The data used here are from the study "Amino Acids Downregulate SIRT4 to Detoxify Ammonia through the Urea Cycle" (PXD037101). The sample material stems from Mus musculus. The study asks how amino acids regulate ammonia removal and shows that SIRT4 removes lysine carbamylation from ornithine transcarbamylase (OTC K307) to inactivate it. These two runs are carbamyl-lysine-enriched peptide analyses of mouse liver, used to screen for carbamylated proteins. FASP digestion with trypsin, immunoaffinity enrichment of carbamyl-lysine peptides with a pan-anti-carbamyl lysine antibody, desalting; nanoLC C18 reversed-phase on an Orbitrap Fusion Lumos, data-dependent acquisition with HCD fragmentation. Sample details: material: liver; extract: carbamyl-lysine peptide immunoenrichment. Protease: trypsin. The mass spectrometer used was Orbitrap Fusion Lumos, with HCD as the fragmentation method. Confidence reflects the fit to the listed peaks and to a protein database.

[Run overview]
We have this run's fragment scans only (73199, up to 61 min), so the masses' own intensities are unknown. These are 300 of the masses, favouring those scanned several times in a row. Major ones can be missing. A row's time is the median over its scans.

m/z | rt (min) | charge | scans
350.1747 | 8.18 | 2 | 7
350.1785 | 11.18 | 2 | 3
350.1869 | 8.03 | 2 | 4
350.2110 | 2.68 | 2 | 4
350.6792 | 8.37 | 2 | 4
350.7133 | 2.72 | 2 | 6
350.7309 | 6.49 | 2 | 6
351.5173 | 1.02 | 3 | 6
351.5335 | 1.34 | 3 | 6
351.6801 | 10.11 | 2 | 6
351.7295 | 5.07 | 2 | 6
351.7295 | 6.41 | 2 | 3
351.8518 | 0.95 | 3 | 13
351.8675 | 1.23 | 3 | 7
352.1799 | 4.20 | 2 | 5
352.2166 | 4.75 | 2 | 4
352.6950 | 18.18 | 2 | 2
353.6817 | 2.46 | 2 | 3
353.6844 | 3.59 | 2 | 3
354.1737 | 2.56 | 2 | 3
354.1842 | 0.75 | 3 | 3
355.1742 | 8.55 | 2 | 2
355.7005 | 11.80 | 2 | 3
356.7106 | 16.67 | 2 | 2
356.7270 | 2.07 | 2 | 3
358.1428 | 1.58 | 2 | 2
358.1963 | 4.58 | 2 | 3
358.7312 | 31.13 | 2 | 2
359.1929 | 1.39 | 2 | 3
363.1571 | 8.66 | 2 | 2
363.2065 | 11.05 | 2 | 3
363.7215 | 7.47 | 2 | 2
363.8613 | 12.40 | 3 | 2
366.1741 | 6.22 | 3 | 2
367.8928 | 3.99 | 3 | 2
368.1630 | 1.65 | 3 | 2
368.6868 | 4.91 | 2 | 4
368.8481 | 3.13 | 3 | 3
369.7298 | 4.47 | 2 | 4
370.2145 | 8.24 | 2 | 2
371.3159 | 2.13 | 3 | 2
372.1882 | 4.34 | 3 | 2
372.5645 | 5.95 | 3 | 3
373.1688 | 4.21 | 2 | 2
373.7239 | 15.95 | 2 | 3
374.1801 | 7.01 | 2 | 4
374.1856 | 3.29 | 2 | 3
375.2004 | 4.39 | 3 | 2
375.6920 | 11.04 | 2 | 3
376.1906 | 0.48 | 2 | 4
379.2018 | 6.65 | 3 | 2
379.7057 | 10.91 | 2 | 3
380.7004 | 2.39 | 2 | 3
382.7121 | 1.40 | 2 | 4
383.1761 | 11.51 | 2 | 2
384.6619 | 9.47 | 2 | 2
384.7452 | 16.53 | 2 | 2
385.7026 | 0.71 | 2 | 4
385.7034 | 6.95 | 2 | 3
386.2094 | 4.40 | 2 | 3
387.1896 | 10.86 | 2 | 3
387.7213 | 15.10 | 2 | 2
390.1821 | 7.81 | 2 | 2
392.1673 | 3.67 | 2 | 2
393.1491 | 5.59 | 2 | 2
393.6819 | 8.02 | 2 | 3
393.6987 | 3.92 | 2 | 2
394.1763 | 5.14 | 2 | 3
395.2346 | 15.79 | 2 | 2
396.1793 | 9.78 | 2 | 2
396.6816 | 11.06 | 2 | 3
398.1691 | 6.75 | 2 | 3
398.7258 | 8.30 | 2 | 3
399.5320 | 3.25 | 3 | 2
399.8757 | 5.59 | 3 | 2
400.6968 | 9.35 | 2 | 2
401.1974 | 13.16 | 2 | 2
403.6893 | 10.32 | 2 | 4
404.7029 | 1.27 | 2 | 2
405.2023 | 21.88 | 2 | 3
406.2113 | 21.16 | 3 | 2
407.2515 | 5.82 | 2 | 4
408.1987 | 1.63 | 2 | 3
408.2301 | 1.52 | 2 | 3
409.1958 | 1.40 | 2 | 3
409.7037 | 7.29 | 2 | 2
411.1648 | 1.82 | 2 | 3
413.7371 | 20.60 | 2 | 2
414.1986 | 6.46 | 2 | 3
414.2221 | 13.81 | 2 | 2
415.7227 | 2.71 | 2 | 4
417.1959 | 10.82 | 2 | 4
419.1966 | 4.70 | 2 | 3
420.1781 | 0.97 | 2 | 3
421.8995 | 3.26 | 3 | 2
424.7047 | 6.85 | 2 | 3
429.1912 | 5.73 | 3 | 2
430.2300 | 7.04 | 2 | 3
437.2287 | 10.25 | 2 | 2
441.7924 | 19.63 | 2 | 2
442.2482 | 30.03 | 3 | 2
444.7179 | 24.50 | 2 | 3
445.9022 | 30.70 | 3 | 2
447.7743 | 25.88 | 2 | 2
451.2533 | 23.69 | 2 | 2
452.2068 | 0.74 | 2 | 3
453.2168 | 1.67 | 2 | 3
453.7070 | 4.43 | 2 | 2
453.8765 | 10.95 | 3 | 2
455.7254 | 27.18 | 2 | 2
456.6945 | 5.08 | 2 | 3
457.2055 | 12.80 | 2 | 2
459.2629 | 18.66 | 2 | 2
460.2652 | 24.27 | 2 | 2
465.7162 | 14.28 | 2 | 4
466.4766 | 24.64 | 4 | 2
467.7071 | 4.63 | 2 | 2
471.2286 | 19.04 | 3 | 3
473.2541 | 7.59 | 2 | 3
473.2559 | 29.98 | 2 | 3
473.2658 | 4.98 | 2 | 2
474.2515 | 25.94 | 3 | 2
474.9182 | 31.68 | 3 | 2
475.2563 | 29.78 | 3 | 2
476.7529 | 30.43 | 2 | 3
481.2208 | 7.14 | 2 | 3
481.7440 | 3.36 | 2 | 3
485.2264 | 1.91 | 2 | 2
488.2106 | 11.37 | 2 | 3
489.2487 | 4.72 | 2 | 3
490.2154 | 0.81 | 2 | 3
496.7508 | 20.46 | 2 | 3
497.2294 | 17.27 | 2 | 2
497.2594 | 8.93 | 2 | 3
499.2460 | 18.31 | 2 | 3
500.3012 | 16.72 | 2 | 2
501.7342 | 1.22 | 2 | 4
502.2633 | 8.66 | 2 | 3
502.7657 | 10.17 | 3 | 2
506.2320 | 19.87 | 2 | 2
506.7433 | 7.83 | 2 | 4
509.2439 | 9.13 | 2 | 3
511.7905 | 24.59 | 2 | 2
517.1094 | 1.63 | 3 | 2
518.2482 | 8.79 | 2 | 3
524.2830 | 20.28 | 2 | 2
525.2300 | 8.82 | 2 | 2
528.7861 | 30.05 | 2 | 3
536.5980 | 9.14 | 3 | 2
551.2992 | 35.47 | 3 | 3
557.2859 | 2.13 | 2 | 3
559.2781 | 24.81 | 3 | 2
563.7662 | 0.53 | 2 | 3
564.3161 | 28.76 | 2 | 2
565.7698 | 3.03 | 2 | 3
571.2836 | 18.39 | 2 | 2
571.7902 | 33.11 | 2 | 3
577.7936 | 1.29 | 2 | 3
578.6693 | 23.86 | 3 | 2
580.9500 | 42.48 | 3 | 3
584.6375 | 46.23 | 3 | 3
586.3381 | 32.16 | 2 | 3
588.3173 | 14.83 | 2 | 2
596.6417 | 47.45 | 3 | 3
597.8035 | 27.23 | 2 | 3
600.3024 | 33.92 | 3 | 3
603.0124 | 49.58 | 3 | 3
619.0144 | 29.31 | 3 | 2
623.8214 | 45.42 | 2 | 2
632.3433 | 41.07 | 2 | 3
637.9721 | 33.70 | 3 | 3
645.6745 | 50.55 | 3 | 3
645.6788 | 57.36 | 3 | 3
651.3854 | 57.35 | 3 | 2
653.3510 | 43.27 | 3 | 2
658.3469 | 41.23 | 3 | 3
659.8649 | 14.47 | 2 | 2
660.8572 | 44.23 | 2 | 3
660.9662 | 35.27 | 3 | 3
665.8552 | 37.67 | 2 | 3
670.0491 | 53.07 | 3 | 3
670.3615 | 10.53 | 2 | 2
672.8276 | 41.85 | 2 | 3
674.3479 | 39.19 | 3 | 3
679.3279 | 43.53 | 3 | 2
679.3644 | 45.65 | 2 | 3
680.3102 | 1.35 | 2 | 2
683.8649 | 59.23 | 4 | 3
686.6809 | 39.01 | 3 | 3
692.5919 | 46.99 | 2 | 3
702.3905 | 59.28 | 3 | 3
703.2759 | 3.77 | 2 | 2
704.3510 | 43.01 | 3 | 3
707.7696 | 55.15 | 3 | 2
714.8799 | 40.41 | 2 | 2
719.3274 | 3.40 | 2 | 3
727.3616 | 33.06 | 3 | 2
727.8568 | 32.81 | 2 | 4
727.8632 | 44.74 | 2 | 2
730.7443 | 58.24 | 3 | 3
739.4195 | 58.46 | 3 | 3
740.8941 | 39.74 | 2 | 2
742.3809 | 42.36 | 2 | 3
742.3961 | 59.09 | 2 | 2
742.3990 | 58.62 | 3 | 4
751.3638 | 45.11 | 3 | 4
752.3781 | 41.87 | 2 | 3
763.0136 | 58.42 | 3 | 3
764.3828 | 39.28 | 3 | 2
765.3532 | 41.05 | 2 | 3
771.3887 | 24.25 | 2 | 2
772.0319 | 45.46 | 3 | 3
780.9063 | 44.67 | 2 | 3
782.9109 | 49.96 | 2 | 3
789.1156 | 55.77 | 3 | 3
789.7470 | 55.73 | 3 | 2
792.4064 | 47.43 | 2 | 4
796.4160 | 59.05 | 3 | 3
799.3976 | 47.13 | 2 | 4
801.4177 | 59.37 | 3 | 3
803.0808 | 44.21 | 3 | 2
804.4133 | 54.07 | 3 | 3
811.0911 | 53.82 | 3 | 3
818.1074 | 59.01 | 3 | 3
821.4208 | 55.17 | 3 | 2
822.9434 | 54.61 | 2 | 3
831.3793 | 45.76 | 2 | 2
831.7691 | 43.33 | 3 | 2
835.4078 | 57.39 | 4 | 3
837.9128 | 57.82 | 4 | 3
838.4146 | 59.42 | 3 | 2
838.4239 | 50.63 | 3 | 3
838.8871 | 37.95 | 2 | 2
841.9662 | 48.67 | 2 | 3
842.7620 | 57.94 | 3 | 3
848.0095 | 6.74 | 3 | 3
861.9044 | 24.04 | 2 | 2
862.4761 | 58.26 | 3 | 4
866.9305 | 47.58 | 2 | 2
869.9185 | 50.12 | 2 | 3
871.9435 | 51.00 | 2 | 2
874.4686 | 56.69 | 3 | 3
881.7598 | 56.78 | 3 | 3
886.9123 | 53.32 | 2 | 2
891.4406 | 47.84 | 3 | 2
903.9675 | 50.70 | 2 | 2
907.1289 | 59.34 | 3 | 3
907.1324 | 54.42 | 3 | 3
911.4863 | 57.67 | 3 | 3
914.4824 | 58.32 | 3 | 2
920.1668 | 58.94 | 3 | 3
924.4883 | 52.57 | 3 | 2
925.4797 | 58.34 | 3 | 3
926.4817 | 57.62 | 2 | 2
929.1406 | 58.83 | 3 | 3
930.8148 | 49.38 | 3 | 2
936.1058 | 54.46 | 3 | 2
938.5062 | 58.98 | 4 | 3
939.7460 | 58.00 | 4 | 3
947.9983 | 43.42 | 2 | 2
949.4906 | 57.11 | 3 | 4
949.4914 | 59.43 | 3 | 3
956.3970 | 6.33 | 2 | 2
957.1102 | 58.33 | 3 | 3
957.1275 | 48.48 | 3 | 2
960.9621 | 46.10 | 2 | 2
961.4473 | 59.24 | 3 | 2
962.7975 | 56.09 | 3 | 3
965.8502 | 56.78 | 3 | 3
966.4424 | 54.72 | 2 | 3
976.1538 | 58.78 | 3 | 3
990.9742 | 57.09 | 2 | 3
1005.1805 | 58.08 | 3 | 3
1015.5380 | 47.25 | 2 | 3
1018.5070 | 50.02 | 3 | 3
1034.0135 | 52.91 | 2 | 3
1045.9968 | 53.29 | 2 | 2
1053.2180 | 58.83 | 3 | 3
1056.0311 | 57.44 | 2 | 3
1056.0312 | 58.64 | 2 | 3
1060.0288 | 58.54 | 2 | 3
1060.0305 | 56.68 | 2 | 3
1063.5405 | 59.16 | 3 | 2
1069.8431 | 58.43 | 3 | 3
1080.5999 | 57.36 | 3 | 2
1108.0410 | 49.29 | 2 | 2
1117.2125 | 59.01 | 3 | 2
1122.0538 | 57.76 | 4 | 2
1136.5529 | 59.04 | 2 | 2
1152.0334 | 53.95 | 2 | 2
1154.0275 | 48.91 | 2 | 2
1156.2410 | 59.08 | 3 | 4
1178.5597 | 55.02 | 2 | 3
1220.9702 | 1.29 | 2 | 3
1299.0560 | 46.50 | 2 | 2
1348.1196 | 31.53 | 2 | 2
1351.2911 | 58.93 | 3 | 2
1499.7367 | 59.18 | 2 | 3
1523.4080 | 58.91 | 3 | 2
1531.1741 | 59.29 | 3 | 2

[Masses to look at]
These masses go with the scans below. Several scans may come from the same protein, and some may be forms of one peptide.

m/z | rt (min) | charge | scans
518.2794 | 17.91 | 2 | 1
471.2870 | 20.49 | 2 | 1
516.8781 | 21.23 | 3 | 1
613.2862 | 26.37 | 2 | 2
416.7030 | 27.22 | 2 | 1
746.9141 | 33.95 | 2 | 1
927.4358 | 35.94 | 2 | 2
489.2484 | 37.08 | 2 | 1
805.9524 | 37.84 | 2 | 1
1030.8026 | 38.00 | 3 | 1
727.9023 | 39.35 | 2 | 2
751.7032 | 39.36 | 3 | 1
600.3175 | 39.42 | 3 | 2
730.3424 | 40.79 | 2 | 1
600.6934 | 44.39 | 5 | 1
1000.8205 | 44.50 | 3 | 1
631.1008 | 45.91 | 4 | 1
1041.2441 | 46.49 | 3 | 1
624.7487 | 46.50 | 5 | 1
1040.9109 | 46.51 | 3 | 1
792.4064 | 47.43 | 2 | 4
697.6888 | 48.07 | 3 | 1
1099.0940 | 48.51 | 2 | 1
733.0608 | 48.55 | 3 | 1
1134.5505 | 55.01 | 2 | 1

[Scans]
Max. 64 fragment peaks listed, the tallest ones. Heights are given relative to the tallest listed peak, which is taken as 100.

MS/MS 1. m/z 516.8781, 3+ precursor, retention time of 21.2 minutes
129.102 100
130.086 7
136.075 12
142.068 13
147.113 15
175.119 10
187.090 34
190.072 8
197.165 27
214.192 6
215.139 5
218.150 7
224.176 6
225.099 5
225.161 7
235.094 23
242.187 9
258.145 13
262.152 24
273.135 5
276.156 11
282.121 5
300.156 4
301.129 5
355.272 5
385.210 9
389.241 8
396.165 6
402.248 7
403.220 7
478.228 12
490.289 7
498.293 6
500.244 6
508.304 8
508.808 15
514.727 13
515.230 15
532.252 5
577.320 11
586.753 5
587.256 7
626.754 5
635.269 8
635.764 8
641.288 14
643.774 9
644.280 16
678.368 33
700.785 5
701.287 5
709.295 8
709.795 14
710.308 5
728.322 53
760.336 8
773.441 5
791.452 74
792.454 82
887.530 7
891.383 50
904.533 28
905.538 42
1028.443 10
Proposed sequence: MMNGSHYSYSESR - 99%
Source protein: Parkinson disease protein 7 homolog (Park7, Q99LX0)
Explained peaks:
mz,ion
728.322,y6
891.383,y7
262.152,y2
235.094,a2
515.230,y8^2 iso1
641.288,y5
514.727,y8^2
478.228,y4
136.075,imm Y
1028.443,y8
175.119,y1
643.774,y11^2
709.295,y12^2
587.256,y10^2 iso1
396.165,internal NGSH
710.308,y6-H2O
586.753,y10^2
701.287,y12-NH3^2 iso1
282.121,internal GSH
700.785,y12-NH3^2
Likely co-fragmented peptide: KIITSTLEK (2+), giving y1 147.113, b2 242.187, y2 276.156, b3 355.272, y3 389.241, y4 490.289, y5 577.320, y6 678.368, y7 791.452, y8 904.533

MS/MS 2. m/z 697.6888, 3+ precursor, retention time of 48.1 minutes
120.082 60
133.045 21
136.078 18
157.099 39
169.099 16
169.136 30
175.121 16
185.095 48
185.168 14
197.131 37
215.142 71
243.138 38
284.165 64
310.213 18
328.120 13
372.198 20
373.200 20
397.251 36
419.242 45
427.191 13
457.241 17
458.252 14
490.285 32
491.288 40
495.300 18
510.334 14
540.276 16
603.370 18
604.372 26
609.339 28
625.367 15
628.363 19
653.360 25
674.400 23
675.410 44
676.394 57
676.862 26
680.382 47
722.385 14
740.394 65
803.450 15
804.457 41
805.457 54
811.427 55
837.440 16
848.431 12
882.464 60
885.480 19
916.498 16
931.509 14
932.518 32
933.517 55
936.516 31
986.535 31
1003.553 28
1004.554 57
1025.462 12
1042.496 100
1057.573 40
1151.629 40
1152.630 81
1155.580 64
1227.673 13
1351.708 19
Proposed sequence: SPVLLDDPVLC(+57.02)AMANK(+57.02)YK - 30%; or SPVLLDDPVLC(+57.02)AMANKYK(+57.02) - 5%; or another sequence or form - 65%
Source protein: 3-alpha-hydroxysteroid dehydrogenase type 1 (Akr1c14, Q91WT7), if the peptide is right
Explained peaks for the first candidate:
mz,ion
1042.496,y8
740.394,b7
1155.580,y9
284.165,b3
882.464,y7
811.427,y6
185.095,b2
680.382,y5
157.099,a2
397.251,b4
936.516,b9
609.339,y4
653.360,internal PVLLDD
133.045,imm C(cam)
1351.708,y11
136.078,imm Y
495.300,y3
837.440,b8
625.367,b6
510.334,b5
722.385,b7-H2O
427.191,internal DDPV
328.120,internal DDP
1025.462,y8-NH3

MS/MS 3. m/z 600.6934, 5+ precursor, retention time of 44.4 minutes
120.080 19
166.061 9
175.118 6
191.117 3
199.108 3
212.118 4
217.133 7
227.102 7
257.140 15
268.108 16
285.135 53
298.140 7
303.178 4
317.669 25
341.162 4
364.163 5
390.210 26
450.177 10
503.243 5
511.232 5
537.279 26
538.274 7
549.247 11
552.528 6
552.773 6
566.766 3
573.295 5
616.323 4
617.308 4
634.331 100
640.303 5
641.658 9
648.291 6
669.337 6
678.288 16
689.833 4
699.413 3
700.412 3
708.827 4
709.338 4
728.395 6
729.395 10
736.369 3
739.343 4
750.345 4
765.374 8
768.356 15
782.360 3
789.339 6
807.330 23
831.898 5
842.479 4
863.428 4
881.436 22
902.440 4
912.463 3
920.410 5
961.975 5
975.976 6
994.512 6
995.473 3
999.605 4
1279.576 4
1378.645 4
Proposed sequence: FHPEHFLDAQGHFVKPEAFMPFSAGR - 99%
Source protein: Cytochrome P450 2D10 (Cyp2d10, P24456) (or a close relative)
Explained peaks:
mz,ion
634.331,y6
285.135,b2
390.210,y4
537.279,y5
317.669,y6^2
120.080,imm F
257.140,a2
765.374,y7
227.102,internal PE
298.140,internal PEA
648.291,b5
175.118,y1
669.337,y12^2
640.303,b11^2
831.898,b14^2
364.163,internal HPE
511.232,b4
616.323,y6-H2O
708.827,b12^2
739.343,internal PEHFLD
303.178,y3
617.308,y6-NH3
1279.576,b11
782.360,b13^2
199.108,internal PE-CO

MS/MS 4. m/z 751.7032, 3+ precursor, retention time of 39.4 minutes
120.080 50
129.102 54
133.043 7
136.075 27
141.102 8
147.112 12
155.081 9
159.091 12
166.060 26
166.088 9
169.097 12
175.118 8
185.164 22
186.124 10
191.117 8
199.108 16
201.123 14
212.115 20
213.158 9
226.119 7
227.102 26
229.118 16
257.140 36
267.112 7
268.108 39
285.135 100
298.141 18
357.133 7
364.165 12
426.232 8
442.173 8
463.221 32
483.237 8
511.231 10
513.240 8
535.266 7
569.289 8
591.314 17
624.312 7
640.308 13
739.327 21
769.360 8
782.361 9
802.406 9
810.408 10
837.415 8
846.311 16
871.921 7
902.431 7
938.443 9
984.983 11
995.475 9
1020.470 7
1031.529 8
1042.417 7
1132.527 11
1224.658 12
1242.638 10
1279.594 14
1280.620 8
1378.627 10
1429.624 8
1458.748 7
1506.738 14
Against scan 3, this peptide measures about 746.34 Da lighter. Recurring here: that scan's b2, b4, b11, b11^2 and b13^2.
Proposed sequence: FHPEHFLDAQGHFVKPEAF - 99%
Source protein: Cytochrome P450 2D10 (Cyp2d10, P24456) (or a close relative)
Explained peaks:
mz,ion
285.135,b2
120.080,imm F
257.140,a2
463.221,y4
298.141,internal PEA
591.314,y5
1279.594,b11
640.308,b11^2
364.165,internal HPE
984.983,y17^2
511.231,b4
166.088,y1
782.361,b13^2
1031.529,y9
483.237,a4
871.921,y15^2
1458.748,y13
624.312,internal PEHFL

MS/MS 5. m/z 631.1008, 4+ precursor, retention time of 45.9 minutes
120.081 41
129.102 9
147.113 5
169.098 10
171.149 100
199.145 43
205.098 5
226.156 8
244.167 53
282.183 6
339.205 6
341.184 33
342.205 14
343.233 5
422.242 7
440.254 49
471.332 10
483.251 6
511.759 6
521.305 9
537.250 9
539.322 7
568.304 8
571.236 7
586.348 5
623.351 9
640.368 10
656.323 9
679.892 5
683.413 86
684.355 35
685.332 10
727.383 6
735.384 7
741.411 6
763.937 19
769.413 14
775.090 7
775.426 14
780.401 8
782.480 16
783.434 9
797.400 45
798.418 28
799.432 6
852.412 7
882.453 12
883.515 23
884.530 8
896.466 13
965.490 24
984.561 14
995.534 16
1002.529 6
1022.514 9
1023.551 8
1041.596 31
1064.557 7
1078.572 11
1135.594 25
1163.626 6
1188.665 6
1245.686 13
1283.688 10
Proposed sequence: VVLNDGHFIPALGFGTTVPDKVPK - 99%
Source protein: 3-alpha-hydroxysteroid dehydrogenase type 1 (Akr1c14, Q91WT7)
Explained peaks:
mz,ion
171.149,a2
683.413,y6
244.167,y2
440.254,internal VPDK
199.145,b2
120.081,imm F
341.184,internal PDK
1041.596,y10
883.515,y8
763.937,y15^2
995.534,b9
782.480,y7
769.413,b15^2
342.205,y6^2
775.426,y22^3 iso1
984.561,y9
1245.686,y12
882.453,b8
471.332,y4
169.098,internal PA
129.102,y1-H2O
623.351,y12^2
521.305,y10^2
226.156,y2-H2O
735.384,b7
775.090,y22^3
1188.665,y11
1163.626,b11
282.183,internal IPA
339.205,internal PALG
343.233,y3
147.113,y1
586.348,y5
205.098,internal GF
679.892,y13^2

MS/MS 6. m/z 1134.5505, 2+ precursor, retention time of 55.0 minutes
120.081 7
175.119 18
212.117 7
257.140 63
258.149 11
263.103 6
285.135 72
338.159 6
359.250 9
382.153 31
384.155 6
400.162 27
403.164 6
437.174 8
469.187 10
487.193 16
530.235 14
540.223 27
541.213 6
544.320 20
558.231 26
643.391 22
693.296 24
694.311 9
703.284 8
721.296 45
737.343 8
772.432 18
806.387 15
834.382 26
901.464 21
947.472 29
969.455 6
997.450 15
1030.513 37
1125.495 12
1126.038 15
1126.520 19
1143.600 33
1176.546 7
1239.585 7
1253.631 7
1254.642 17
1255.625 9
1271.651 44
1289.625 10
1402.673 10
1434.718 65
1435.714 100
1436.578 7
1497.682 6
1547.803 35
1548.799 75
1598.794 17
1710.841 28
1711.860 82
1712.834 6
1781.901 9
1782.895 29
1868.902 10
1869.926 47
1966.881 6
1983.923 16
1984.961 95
Proposed sequence: HFDSAYLYQIEEEVGQAIR - 99%
Source protein: 3-alpha-hydroxysteroid dehydrogenase type 1 (Akr1c14, Q91WT7)
Explained peaks:
mz,ion
1435.714,y12 iso1
285.135,b2
1434.718,y12
257.140,a2
721.296,b6
1271.651,y11
1030.513,y9
1547.803,y13
1143.600,y10
382.153,b3-H2O
1710.841,y14
400.162,b3
540.223,b5-H2O
558.231,b5
834.382,b7
693.296,a6
643.391,y6
901.464,y8
544.320,y5
175.119,y1
772.432,y7
1254.642,y11-NH3
487.193,b4
806.387,a7
997.450,b8
1126.038,precursor-NH3^2
530.235,a5
1125.495,b9
469.187,b4-H2O
1781.901,y15
703.284,b6-H2O
1253.631,y11-H2O
120.081,imm F
263.103,internal FD

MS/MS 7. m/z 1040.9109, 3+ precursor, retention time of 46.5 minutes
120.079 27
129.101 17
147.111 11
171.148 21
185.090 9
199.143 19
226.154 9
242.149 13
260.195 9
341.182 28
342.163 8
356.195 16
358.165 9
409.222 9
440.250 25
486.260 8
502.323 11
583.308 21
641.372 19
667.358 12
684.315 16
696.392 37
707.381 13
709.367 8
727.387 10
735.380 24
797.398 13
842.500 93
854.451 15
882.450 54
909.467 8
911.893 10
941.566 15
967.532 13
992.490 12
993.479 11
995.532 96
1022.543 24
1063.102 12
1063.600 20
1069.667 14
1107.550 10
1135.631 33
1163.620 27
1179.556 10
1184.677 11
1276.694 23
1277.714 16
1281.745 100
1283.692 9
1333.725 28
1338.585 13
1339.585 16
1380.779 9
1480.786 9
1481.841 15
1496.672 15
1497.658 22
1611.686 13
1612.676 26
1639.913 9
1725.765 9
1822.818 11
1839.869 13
Proposed sequence: VVLNDGHFIPALGFGTTVPDKVPKDELIK isolated at M+1 - 99%
Source protein: 3-alpha-hydroxysteroid dehydrogenase type 1 (Akr1c14, Q91WT7)
Explained peaks:
mz,ion
1281.745,y11
995.532,b9
842.500,y7
882.450,b8
696.392,internal PKDELI
1135.631,a11
1333.725,b13
341.182,internal PDK
1163.620,b11
120.079,imm F
440.250,internal VPDK
735.380,b7
1276.694,b12
171.148,a2
583.308,internal PKDEL
1063.600,y20^2 iso1
641.372,y11^2
199.143,b2
129.101,y1-H2O
1481.841,y13
941.566,y8
854.451,a8
1069.667,y9
242.149,internal ALG
707.381,a7
967.532,a9
1063.102,y20^2
667.358,b13^2
502.323,y4
1184.677,y10
147.111,y1
1480.786,b14
260.195,y2
226.154,internal PK
1639.913,y15

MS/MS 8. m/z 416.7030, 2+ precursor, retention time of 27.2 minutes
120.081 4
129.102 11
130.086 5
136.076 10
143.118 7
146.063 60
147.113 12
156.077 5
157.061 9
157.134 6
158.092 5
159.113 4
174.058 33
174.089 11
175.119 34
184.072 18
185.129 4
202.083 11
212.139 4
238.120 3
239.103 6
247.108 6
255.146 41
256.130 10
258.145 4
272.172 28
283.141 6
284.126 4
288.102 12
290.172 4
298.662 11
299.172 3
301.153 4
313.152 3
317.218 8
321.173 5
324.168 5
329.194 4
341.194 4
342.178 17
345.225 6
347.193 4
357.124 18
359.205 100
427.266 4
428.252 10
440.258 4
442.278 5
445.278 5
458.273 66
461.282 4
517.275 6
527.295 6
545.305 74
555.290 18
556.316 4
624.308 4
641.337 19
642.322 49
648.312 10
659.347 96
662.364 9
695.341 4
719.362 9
Proposed sequence: (+42.01)-MNSVSPR - 99%
Source protein: 3-alpha-hydroxysteroid dehydrogenase type 1 (Akr1c14, Q91WT7)
Explained peaks:
mz,ion
359.205,y3
659.347,y6
545.305,y5
458.273,y4
146.063,a1
642.322,y6-NH3
255.146,y2-NH3
175.119,y1
174.058,b1
272.172,y2
641.337,y6-H2O
357.124,b3-H2O
184.072,internal NS-H2O
342.178,y3-NH3
288.102,b2
202.083,internal NS
174.089,internal NS-CO
527.295,y5-H2O
283.141,internal NSV-H2O
158.092,y1-NH3
321.173,y6-H2O^2
341.194,y3-H2O
301.153,internal NSV
440.258,y4-H2O

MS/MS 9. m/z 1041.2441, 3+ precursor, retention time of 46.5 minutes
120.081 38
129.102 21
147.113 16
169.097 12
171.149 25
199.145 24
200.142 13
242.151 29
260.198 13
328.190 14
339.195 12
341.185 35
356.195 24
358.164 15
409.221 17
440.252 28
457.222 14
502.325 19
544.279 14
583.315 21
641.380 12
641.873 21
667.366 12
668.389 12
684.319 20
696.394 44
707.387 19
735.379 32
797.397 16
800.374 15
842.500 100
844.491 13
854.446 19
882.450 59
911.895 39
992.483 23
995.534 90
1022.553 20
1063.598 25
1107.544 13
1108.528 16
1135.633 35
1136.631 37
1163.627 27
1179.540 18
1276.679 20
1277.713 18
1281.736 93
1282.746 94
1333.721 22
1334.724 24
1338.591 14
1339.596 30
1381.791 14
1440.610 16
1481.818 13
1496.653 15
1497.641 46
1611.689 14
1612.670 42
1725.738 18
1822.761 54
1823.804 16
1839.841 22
Proposed sequence: VVLNDGHFIPALGFGTTVPDKVPKDELIK isolated at M+2 - 90%
Source protein: 3-alpha-hydroxysteroid dehydrogenase type 1 (Akr1c14, Q91WT7)
Explained peaks:
mz,ion
842.500,y7
1282.746,y11 iso1
1281.736,y11
995.534,b9
882.450,b8
696.394,internal PKDELI
120.081,imm F
1136.631,a11 iso1
341.185,internal PDK
1135.633,a11
735.379,b7
242.151,internal ALG
440.252,internal VPDK
1163.627,b11
171.149,a2
199.145,b2
1334.724,b13 iso1
1333.721,b13
129.102,y1-H2O
707.387,a7
502.325,y4
147.113,y1
358.164,internal DEL
260.198,y2
641.380,y11^2
667.366,b13^2

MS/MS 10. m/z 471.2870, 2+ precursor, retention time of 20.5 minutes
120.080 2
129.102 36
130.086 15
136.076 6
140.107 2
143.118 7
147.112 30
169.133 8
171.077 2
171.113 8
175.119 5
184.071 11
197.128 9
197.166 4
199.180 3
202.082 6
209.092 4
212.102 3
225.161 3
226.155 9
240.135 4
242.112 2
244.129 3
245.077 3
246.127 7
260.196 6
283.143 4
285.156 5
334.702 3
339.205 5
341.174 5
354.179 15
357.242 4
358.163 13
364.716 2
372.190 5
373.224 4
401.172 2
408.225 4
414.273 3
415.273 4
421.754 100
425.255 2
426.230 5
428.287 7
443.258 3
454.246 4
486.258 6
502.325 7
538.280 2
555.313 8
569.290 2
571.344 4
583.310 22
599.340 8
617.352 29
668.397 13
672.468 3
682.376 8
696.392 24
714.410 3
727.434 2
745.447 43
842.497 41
Proposed sequence: VPKDELIK - 99%
Source protein: 3-alpha-hydroxysteroid dehydrogenase type 1 (Akr1c14, Q91WT7)
Explained peaks:
mz,ion
421.754,y7^2
745.447,y6
842.497,y7
129.102,y1-H2O
147.112,y1
617.352,y5
696.392,internal PKDELI
583.310,internal PKDEL
130.086,y1-NH3
358.163,internal DEL
226.155,internal PK
197.128,b2
682.376,b6
599.340,y5-H2O
169.133,a2
502.325,y4
260.196,y2
486.258,internal KDEL
285.156,b5^2
373.224,y6^2
244.129,internal KD
245.077,internal DE
727.434,y6-H2O
364.716,y6-NH3^2
569.290,b5

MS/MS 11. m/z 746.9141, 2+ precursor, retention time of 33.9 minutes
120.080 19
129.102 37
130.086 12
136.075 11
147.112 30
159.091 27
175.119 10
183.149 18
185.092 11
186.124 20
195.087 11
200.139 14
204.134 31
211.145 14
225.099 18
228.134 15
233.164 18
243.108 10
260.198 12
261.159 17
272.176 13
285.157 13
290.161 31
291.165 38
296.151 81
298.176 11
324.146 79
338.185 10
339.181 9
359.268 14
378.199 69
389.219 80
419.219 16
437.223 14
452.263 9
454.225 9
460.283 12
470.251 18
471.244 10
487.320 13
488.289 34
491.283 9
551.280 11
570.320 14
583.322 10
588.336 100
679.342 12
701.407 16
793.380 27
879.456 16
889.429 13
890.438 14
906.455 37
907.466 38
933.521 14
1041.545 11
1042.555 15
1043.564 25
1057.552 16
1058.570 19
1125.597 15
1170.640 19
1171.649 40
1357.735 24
Proposed sequence: QNWLIHLHYIR - 60%; or another sequence or form - 40%
Source protein: BBSome complex member BBS4 (Bbs4, Q8C1Z7), if the peptide is right
Explained peaks:
mz,ion
159.091,imm W
225.099,b2-H2O
701.407,y5
1042.555,b8
136.075,imm Y
243.108,b2
175.119,y1
Likely co-fragmented peptide: HWLNQNLPISSGK (2+), giving y1 147.112, y2 204.134, y3 291.165, b2 324.146, y4 378.199, y5 491.283, y6 588.336, b7 906.455, y11 1170.640

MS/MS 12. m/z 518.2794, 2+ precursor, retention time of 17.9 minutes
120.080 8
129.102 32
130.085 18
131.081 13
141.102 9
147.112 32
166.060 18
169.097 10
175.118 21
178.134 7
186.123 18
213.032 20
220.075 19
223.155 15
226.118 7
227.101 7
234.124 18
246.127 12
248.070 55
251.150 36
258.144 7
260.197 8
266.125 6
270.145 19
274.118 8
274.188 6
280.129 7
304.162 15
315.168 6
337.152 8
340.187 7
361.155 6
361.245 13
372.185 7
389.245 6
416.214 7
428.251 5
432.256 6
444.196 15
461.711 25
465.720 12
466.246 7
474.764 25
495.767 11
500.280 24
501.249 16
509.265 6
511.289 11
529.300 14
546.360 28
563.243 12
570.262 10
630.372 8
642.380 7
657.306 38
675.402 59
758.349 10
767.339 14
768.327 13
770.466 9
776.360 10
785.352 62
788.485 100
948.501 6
Proposed sequence: SC(+57.02)LEK(+57.02)TLK - 90%
Source protein: 3-alpha-hydroxysteroid dehydrogenase type 1 (Akr1c14, Q91WT7)
Explained peaks:
mz,ion
788.485,y6
675.402,y5
248.070,b2
657.306,b5-H2O
129.102,y1-H2O
147.112,y1
546.360,y4
474.764,y7^2
220.075,a2
130.085,y1-NH3
529.300,internal LEK(+57.02)T
361.245,y3
758.349,b6-H2O
776.360,b6
770.466,y6-H2O
260.197,y2
416.214,internal EK(+57.02)T
466.246,y7-NH3^2
361.155,b3
315.168,internal EK(+57.02)
509.265,precursor-H2O^2
428.251,internal LEK(+57.02)

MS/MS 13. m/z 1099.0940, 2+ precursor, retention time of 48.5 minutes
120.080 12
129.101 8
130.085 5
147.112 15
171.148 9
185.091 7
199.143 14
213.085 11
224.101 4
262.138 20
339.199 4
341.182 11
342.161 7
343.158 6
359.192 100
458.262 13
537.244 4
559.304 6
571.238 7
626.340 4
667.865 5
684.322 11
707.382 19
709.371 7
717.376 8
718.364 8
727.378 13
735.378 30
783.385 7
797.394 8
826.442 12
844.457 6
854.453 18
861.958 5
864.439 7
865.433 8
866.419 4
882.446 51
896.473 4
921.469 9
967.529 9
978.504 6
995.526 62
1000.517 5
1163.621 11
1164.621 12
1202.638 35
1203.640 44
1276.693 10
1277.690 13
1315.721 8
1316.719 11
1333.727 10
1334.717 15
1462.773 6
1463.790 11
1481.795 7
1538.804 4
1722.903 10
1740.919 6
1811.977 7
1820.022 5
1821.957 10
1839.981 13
Relative to scan 5, this peptide measures about 324.20 Da lighter. Recurring here: that scan's b2, b7, b8, b9, b11 and y1. Moved by the same mass: that scan's y8 to 559.304 (y5 here), y12 to 921.469 (y9 here).
Proposed sequence: VVLNDGHFIPALGFGTTVPDK - 90%
Source protein: 3-alpha-hydroxysteroid dehydrogenase type 1 (Akr1c14, Q91WT7)
Explained peaks:
mz,ion
359.192,y3
995.526,b9
882.446,b8
1203.640,y12 iso1
1202.638,y12
735.378,b7
262.138,y2
707.382,a7
854.453,a8
147.112,y1
199.143,b2
1277.690,b12 iso1
458.262,y4
120.080,imm F
1164.621,b11 iso1
1463.790,b14-NH3
1163.621,b11
1316.719,b13-NH3
213.085,internal PD
341.182,y3-H2O
1276.693,b12
1722.903,b17-NH3
1333.727,b13
1821.957,b18-NH3
171.148,a2
967.529,a9
921.469,y9
717.376,y7
865.433,b8-NH3
1315.721,y13
129.101,y1-H2O
718.364,b7-NH3
342.161,y3-NH3
864.439,y8
185.091,internal PD-CO
978.504,b9-NH3
343.158,internal LND
559.304,y5
1462.773,y14
130.085,y1-NH3
861.958,b17-NH3^2
339.199,internal PALG

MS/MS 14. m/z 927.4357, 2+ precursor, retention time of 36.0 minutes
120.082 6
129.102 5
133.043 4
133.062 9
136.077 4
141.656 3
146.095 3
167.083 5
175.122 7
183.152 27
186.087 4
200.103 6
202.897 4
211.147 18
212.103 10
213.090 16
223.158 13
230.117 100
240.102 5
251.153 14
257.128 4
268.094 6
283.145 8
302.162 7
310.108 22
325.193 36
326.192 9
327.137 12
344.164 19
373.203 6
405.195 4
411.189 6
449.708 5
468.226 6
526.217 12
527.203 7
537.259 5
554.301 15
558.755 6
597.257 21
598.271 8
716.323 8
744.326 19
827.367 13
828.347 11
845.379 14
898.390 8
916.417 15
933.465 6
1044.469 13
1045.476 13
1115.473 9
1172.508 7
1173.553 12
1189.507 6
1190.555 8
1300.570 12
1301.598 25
Proposed sequence: HLC(+57.02)DAFTAQAGQPINPN - 99%
Source protein: Cytochrome P450 2D10 (Cyp2d10, P24456) (or a close relative)
Explained peaks:
mz,ion
230.117,y2
325.193,internal PIN
183.152,internal PI-CO
597.257,b5
344.164,y3
744.326,b6
211.147,internal PI
213.090,y2-NH3
554.301,y5
916.417,b8
251.153,b2
845.379,b7
1045.476,b9 iso1
827.367,b7-H2O
223.158,a2
1044.469,b9
1300.570,b12
327.137,y3-NH3
526.217,b4
133.062,y1
1115.473,b10
716.323,a6
283.145,internal GQP
898.390,b8-H2O
1172.508,b11
120.082,imm F
200.103,internal AQ
411.189,b3
537.259,y5-NH3
449.708,b8-H2O^2
257.128,internal QAG
133.043,imm C(cam)

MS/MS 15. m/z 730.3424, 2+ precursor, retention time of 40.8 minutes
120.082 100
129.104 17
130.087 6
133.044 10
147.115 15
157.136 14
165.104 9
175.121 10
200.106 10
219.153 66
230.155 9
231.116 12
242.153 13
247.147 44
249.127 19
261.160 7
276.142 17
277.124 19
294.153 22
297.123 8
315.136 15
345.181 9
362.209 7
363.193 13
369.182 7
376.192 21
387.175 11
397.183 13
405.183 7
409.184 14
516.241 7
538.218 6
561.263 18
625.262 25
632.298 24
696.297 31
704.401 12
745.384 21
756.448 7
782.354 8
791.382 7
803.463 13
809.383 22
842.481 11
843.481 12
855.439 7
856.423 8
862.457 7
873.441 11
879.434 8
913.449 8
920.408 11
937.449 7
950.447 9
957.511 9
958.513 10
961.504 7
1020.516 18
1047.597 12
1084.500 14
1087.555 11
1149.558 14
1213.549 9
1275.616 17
Proposed sequence: VFEFQLASEDM(+15.99)K - 99%
Source protein: 3-alpha-hydroxysteroid dehydrogenase type 1 (Akr1c14, Q91WT7)
Explained peaks:
mz,ion
120.082,imm F
219.153,a2
247.147,b2
696.297,y6
625.262,y5
632.298,y6-CH4SO
294.153,y2
809.383,y7
745.384,y7-CH4SO
376.192,b3
277.124,y2-NH3
561.263,y5-CH4SO
1020.516,y9-CH4SO
276.142,y2-H2O
129.104,y1-H2O
147.115,y1
1084.500,y9
409.184,y3
1149.558,y10-CH4SO
242.153,internal QL
387.175,internal EFQ-H2O
873.441,y8-CH4SO
920.408,y8-NH3
1213.549,y10
345.181,y3-CH4SO
230.155,y2-CH4SO
405.183,internal EFQ
791.382,y7-H2O
937.449,y8
130.087,y1-NH3
538.218,y4
Likely co-fragmented peptide: QADVMIVAGTLTNK (2+), giving b2 200.106, y2 261.160, b3 315.136, y3 362.209, y7 704.401, y10 1047.597

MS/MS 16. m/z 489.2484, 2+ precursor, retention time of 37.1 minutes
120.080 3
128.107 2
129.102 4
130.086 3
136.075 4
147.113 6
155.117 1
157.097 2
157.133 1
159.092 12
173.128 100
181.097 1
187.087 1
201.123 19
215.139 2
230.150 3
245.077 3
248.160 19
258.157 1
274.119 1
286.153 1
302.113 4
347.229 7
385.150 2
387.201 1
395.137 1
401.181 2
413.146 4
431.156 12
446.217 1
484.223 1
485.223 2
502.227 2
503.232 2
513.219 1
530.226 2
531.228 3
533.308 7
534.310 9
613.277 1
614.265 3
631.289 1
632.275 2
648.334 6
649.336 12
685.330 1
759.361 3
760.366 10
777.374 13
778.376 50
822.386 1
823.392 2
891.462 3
Proposed sequence: SLEDWVTK - 90%
Source protein: Cytochrome P450 2D10 (Cyp2d10, P24456) (or a close relative)
Explained peaks:
mz,ion
173.128,a2
248.160,y2
201.123,b2
777.374,y6
159.092,imm W
431.156,internal EDW
347.229,y3
533.308,y4
648.334,y5
147.113,y1
302.113,internal DW
129.102,y1-H2O
413.146,internal EDW-H2O
759.361,y6-H2O
230.150,y2-H2O
245.077,internal ED
130.086,y1-NH3
530.226,internal EDWV
502.227,internal DWVT
401.181,internal DWV
258.157,internal WV-CO
286.153,internal WV
274.119,internal DW-CO
387.201,internal WVT

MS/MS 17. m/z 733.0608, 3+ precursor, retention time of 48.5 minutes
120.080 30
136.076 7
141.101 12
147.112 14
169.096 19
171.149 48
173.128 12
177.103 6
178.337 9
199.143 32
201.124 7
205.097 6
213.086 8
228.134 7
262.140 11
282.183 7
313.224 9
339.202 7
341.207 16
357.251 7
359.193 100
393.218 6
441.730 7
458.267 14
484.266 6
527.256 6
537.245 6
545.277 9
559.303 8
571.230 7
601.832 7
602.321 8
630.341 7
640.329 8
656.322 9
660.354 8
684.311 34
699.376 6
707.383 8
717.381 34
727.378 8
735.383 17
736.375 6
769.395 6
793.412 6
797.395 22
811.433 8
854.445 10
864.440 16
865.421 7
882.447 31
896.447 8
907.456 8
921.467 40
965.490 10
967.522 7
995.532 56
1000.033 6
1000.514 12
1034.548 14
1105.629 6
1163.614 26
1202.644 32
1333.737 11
Same neutral mass as scan 13, in a different charge state and at about the same time. Shared peaks include scan 13's y2, y3, y4, y5, y7, y8, y9 and y12.
Proposed sequence: VVLNDGHFIPALGFGTTVPDK - 99%
Source protein: 3-alpha-hydroxysteroid dehydrogenase type 1 (Akr1c14, Q91WT7)
Explained peaks:
mz,ion
359.193,y3
995.532,b9
171.149,a2
921.467,y9
717.381,y7
1202.644,y12
199.143,b2
882.447,b8
120.080,imm F
1163.614,b11
169.096,internal PA
735.383,b7
864.440,y8
147.112,y1
458.267,y4
1034.548,y10
141.101,internal PA-CO
173.128,internal TV-CO
1333.737,b13
262.140,y2
559.303,y5
707.383,a7
727.378,precursor-NH3^3
660.354,y6
213.086,internal PD
811.433,b16-NH3^2
865.421,b8-NH3
441.730,b8^2
630.341,b12-NH3^2
228.134,internal LN
339.202,internal PALG
282.183,internal IPA
201.124,internal TV
601.832,y12^2
699.376,y7-H2O
177.103,internal GF-CO
1000.033,y19^2
205.097,internal GF

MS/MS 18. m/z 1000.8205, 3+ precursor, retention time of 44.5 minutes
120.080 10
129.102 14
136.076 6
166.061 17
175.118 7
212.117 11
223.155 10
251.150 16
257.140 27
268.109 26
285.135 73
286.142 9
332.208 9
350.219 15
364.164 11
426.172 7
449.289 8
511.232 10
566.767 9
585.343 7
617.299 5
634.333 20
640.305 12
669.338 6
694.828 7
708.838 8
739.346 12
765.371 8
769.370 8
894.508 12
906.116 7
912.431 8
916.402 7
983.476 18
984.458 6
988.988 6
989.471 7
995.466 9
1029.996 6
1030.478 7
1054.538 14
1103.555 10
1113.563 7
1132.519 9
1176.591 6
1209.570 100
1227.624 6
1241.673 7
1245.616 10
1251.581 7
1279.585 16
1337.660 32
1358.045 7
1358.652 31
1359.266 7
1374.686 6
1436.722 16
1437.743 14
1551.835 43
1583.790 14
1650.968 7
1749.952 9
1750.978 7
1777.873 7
Proposed sequence: FHPEHFLDAQGHFVKPEAFMPFSAGR isolated at M+1 - 99%
Source protein: Cytochrome P450 2D10 (Cyp2d10, P24456) (or a close relative)
Explained peaks:
mz,ion
1209.570,y11
285.135,b2
1337.660,y12
257.140,a2
634.333,y6
983.476,y9
1279.585,b11
1436.722,y13
1583.790,y14
739.346,internal PEHFLD
640.305,b11^2
364.164,internal HPE
511.232,b4
120.080,imm F
912.431,y8
708.838,b12^2
765.371,y7
1777.873,y16
175.118,y1
1176.591,y21^2
669.338,y12^2
988.988,y18^2
617.299,y6-NH3

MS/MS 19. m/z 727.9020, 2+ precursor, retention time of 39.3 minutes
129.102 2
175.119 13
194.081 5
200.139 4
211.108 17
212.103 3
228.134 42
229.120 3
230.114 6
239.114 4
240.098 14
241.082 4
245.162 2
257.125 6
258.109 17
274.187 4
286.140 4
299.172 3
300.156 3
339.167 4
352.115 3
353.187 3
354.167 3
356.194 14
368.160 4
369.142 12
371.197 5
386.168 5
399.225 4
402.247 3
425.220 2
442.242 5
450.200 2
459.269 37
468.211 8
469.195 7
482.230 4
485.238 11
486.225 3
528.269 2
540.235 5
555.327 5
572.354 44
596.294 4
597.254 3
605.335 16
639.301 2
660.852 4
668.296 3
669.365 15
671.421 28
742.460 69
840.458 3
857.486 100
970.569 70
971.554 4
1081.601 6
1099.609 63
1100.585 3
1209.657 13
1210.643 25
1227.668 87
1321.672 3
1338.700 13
Proposed sequence: VQQEIDAVIGQVR - 99%
Source protein: Cytochrome P450 2D10 (Cyp2d10, P24456)
Explained peaks:
mz,ion
857.486,y8
1227.668,y11
970.569,y9
742.460,y7
1099.609,y10
572.354,y5
228.134,b2
459.269,y4
671.421,y6
1210.643,y11-NH3
258.109,internal QE
211.108,b2-NH3
605.335,y11-H2O^2
669.365,y12-H2O^2
356.194,b3
240.098,internal QE-H2O
1338.700,y12-NH3
175.119,y1
1209.657,y11-H2O
485.238,b4
468.211,b4-NH3
1081.601,y10-H2O
257.125,internal QQ
230.114,internal QE-CO
386.168,internal QQE
555.327,y5-NH3
442.242,y4-NH3
274.187,y2
200.139,a2
339.167,b3-NH3
368.160,internal QQE-H2O
399.225,internal IDAV
286.140,internal DAV
300.156,internal IDA
229.120,internal ID
402.247,y3
299.172,internal IGQ
840.458,y8-NH3

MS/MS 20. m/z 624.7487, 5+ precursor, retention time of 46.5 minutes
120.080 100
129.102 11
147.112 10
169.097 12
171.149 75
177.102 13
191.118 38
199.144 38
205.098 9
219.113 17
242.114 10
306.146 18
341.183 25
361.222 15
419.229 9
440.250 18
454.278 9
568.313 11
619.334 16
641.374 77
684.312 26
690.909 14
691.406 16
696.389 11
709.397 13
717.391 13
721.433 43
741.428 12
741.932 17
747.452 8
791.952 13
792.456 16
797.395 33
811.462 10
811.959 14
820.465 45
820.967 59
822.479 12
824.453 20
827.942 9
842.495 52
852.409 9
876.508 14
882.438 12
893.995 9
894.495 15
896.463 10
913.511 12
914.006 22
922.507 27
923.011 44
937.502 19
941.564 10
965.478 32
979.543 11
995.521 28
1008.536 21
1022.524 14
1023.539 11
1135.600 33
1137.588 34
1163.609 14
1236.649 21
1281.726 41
Against scan 5, the neutral mass is about 598.33 Da heavier. The peaks in common include that scan's b2, b8, b9, b11 and y1. Moved by the same mass, divided by the ion's charge: scan 5's y2 to 842.495 (y7 here), y3 to 941.564 (y8 here), y6 to 1281.726 (y11 here), y6^2 to 641.374 (y11^2 here), y10^2 to 820.465 (y15^2 here).
Proposed sequence: VVLNDGHFIPALGFGTTVPDKVPKDELIK - 99%
Source protein: 3-alpha-hydroxysteroid dehydrogenase type 1 (Akr1c14, Q91WT7)
Explained peaks:
mz,ion
120.080,imm F
641.374,y11^2
171.149,a2
820.967,y15^2 iso1
842.495,y7
820.465,y15^2
923.011,y17^2 iso1
1281.726,y11
199.144,b2
995.521,b9
922.507,y17^2
341.183,internal PDK
914.006,y17-NH3^2
440.250,internal VPDK
306.146,internal FGT
741.932,y13^2 iso1
792.456,y14^2 iso1
691.406,y12^2 iso1
894.495,y16^2 iso1
1163.609,b11
811.959,y15-NH3^2
690.909,y12^2
791.952,y14^2
177.102,internal GF-CO
169.097,internal PA
741.428,y13^2
913.511,y17-H2O^2
882.438,b8
129.102,y1-H2O
696.389,internal PKDELI
941.564,y8
811.462,y15-H2O^2
147.112,y1
893.995,y16^2
205.098,internal GF

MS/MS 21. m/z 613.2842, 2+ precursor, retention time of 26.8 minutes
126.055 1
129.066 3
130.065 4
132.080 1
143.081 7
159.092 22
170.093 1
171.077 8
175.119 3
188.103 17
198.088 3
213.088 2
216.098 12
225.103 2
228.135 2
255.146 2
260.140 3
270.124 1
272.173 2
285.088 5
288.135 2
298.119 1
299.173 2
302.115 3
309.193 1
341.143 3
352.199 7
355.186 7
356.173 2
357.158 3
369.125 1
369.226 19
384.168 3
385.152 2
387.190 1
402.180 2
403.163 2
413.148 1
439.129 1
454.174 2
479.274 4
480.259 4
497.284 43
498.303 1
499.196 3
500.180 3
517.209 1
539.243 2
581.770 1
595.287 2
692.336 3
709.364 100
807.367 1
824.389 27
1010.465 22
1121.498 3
Proposed sequence: NTWDPDQPPR - 99%
Source protein: Cytochrome P450 2D10 (Cyp2d10, P24456)
Explained peaks:
mz,ion
709.364,y6
497.284,y4
824.389,y7
159.092,imm W
1010.465,y8
369.226,y3
188.103,a2
216.098,b2
355.186,y6^2
352.199,y3-NH3
480.259,y4-NH3
479.274,y4-H2O
175.119,y1
260.140,internal TW-CO
302.115,internal WD
198.088,b2-H2O
384.168,b3-H2O
499.196,b4-H2O
500.180,b4-NH3
692.336,y6-NH3
403.163,internal TWD
272.173,y2
402.180,b3
288.135,internal TW
255.146,y2-NH3
213.088,internal DP
385.152,b3-NH3
595.287,y5-NH3
517.209,b4
270.124,internal TW-H2O
807.367,y7-NH3

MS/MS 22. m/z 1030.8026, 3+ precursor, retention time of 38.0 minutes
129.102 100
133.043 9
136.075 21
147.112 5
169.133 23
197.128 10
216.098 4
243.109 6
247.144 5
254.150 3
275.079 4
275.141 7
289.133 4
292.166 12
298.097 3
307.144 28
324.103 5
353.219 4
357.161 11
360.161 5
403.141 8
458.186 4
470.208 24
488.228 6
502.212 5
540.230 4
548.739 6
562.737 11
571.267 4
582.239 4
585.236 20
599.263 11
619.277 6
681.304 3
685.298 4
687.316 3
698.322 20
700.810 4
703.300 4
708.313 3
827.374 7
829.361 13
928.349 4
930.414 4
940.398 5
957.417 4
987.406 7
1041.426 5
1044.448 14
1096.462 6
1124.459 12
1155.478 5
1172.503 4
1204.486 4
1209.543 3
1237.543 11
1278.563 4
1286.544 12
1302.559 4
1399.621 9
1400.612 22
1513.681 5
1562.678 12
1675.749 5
Proposed sequence: YKPVC(+57.02)NQVEC(+57.02)HLYLNQSQMLDYC(+57.02)K - 99%
Source protein: 3-alpha-hydroxysteroid dehydrogenase type 1 (Akr1c14, Q91WT7)
Explained peaks:
mz,ion
129.102,y1-H2O
307.144,y2
470.208,y3
136.075,imm Y
698.322,y5
585.236,y4
1044.448,y8
829.361,y6
1562.678,y12
1286.544,y10
292.166,b2
599.263,internal PVC(+57.02)NQ
357.161,internal PVC(+57.02)
1399.621,y11
133.043,imm C(cam)
403.141,internal C(+57.02)NQ
275.141,b2-NH3
502.212,internal VC(+57.02)NQ
940.398,y7-NH3
1155.478,y9-NH3
147.112,y1
1675.749,y13
360.161,internal MLD
1172.503,y9
957.417,y7
289.133,y2-H2O
1278.563,b10
708.313,b11^2
681.304,y5-NH3

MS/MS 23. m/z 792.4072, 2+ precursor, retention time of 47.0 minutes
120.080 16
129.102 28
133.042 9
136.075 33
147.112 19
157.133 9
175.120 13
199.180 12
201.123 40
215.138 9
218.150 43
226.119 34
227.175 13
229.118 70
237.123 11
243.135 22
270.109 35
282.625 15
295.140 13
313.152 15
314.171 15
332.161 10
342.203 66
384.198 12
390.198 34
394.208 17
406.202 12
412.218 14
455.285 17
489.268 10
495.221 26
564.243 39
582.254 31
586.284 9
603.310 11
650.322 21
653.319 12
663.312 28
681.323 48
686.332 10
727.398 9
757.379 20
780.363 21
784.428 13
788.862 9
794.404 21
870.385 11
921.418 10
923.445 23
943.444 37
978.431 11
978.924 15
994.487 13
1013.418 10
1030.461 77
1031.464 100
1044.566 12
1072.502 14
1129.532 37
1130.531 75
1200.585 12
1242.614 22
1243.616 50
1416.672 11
Proposed sequence: DIILVSYC(+57.02)TLGSSR - 99%
Source protein: 3-alpha-hydroxysteroid dehydrogenase type 1 (Akr1c14, Q91WT7)
Explained peaks:
mz,ion
1030.461,y9
229.118,b2
342.203,b3
201.123,a2
1129.532,y10
943.444,y8
136.075,imm Y
1242.614,y11
780.363,y7
455.285,b4
175.120,y1
406.202,y4
603.310,y6-NH3
332.161,y3-NH3
133.042,imm C(cam)

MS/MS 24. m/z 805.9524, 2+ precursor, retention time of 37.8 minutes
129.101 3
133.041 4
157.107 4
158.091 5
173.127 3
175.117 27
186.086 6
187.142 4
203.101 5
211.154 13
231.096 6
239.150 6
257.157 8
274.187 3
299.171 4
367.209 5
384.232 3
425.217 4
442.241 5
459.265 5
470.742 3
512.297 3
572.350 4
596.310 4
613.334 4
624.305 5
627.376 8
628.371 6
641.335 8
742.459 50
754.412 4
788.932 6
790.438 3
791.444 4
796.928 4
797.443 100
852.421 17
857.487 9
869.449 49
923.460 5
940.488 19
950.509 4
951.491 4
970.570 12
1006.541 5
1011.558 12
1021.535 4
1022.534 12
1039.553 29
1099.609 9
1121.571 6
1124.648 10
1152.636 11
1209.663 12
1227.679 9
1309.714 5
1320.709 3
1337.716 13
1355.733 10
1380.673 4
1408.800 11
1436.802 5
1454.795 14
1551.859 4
Compared with scan 19, the neutral mass is about 156.10 Da heavier. Recurring here: that scan's y2, y4, y5, y7, y8, y9, y10 and y11. Shifted by that mass: that scan's b2 to 384.232 (b3 here), b3 to 512.297 (b4 here), b4 to 641.335 (b5 here).
Proposed sequence: RVQQEIDAVIGQVR - 99%
Source protein: Cytochrome P450 2D10 (Cyp2d10, P24456)
Explained peaks:
mz,ion
797.443,precursor-NH3^2
742.459,y7
869.449,b7
1039.553,b9
175.117,y1
940.488,b8
852.421,b7-NH3
1454.795,y13
1337.716,b12
970.570,y9
1022.534,b9-NH3
1011.558,a9
1209.663,b11
1152.636,b10
1124.648,a10
1355.733,y12
1099.609,y10
1227.679,y11
857.487,y8
257.157,y2-NH3
641.335,b5
239.150,b2-NH3
186.086,internal GQ
1436.802,b13
1309.714,a12
624.305,b5-NH3
923.460,b8-NH3
442.241,y4-NH3
459.265,y4
367.209,b3-NH3
158.091,y1-NH3
572.350,y5
157.107,y1-H2O
1021.535,b9-H2O
299.171,internal IGQ
754.412,b6
384.232,b3
274.187,y2
512.297,b4
1320.709,b12-NH3
470.742,b8^2

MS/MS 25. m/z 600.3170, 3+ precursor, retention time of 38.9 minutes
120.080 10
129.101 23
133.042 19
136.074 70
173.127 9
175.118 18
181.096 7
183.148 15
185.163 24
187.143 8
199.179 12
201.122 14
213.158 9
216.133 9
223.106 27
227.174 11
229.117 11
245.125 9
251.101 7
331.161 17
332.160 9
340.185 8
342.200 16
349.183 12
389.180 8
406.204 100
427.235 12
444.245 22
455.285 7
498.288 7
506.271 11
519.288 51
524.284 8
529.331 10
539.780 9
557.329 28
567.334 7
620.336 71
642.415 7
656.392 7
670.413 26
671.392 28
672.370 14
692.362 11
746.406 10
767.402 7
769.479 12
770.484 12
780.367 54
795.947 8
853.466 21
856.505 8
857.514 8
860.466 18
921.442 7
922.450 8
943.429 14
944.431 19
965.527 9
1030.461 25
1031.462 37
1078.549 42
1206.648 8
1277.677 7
Relative to scan 23, this peptide measures about 215.13 Da heavier. The peaks in common include scan 23's y1, y4, y7, y8 and y9. Shifted by that mass: that scan's b2 to 444.245 (b4 here), b3 to 557.329 (b5 here), b4 to 670.413 (b6 here).
Proposed sequence: SKDIILVSYC(+57.02)TLGSSR - 99%
Source protein: 3-alpha-hydroxysteroid dehydrogenase type 1 (Akr1c14, Q91WT7)
Explained peaks:
mz,ion
406.204,y4
620.336,y6
136.074,imm Y
780.367,y7
519.288,y5
557.329,b5
223.106,internal SY-CO
670.413,b6
1030.461,y9
185.163,internal LV-CO
444.245,b4
133.042,imm C(cam)
175.118,y1
331.161,b3
342.200,internal DII
201.122,internal DI-CO
943.429,y8
199.179,internal II-CO
769.479,b7
349.183,y3
227.174,internal II
229.117,internal DI
529.331,a5
213.158,internal LV
332.160,y3-NH3
245.125,y2-NH3
216.133,b2
389.180,y4-NH3
857.514,b8 iso1
856.505,b8
251.101,internal SY
455.285,internal DIIL
642.415,a6

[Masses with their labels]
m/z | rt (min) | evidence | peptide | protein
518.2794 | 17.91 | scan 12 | SC(+57.02)LEK(+57.02)TLK | Akr1c14
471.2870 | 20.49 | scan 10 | VPKDELIK | Akr1c14
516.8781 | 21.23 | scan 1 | MMNGSHYSYSESR | Park7
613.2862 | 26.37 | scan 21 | NTWDPDQPPR | Cyp2d10
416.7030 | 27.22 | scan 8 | (+42.01)-MNSVSPR | Akr1c14
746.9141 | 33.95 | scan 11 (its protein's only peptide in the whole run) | QNWLIHLHYIR (uncertain) | Bbs4, if the peptide is right (rests on one peptide)
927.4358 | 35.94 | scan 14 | HLC(+57.02)DAFTAQAGQPINPN | Cyp2d10 (or a close relative)
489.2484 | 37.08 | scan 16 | SLEDWVTK | Cyp2d10 (or a close relative)
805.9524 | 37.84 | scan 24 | RVQQEIDAVIGQVR | Cyp2d10
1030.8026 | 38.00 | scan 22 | YKPVC(+57.02)NQVEC(+57.02)HLYLNQSQMLDYC(+57.02)K | Akr1c14
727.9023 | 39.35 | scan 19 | VQQEIDAVIGQVR | Cyp2d10
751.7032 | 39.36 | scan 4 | FHPEHFLDAQGHFVKPEAF | Cyp2d10 (or a close relative)
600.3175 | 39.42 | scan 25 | SKDIILVSYC(+57.02)TLGSSR | Akr1c14
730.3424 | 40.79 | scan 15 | VFEFQLASEDM(+15.99)K | Akr1c14
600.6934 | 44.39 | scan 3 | FHPEHFLDAQGHFVKPEAFMPFSAGR | Cyp2d10 (or a close relative)
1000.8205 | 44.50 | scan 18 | FHPEHFLDAQGHFVKPEAFMPFSAGR isolated at M+1 | Cyp2d10 (or a close relative)
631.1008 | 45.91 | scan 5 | VVLNDGHFIPALGFGTTVPDKVPK | Akr1c14
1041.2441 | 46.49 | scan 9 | VVLNDGHFIPALGFGTTVPDKVPKDELIK isolated at M+2 | Akr1c14
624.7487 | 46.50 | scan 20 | VVLNDGHFIPALGFGTTVPDKVPKDELIK | Akr1c14
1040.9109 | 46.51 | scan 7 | VVLNDGHFIPALGFGTTVPDKVPKDELIK isolated at M+1 | Akr1c14
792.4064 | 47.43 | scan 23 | DIILVSYC(+57.02)TLGSSR | Akr1c14
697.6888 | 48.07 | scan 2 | SPVLLDDPVLC(+57.02)AMANK(+57.02)YK (only a guess) | Akr1c14, if the peptide is right
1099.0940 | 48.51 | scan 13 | VVLNDGHFIPALGFGTTVPDK | Akr1c14
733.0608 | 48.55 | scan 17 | VVLNDGHFIPALGFGTTVPDK | Akr1c14
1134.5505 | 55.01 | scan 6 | HFDSAYLYQIEEEVGQAIR | Akr1c14

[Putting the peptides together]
- Scans 3, 4, 14, 16, 18, 19, 21 and 24: 7 peptides of Cytochrome P450 2D10 (Cyp2d10, P24456). These scans cover residues 151-158, 162-178, 263-272, 333-346 and 418-443 of its 504 residues. 4 of the peptides could also come from a close relative.
- Scans 5, 6, 7, 8, 9, 10, 12, 13, 15, 17, 20, 22, 23 and 25: 11 peptides of 3-alpha-hydroxysteroid dehydrogenase type 1 (Akr1c14, Q91WT7). These scans cover residues 1-36, 48-66, 97-104, 184-223 and 283-294 of its 323 residues. Scan 2 may belong here too.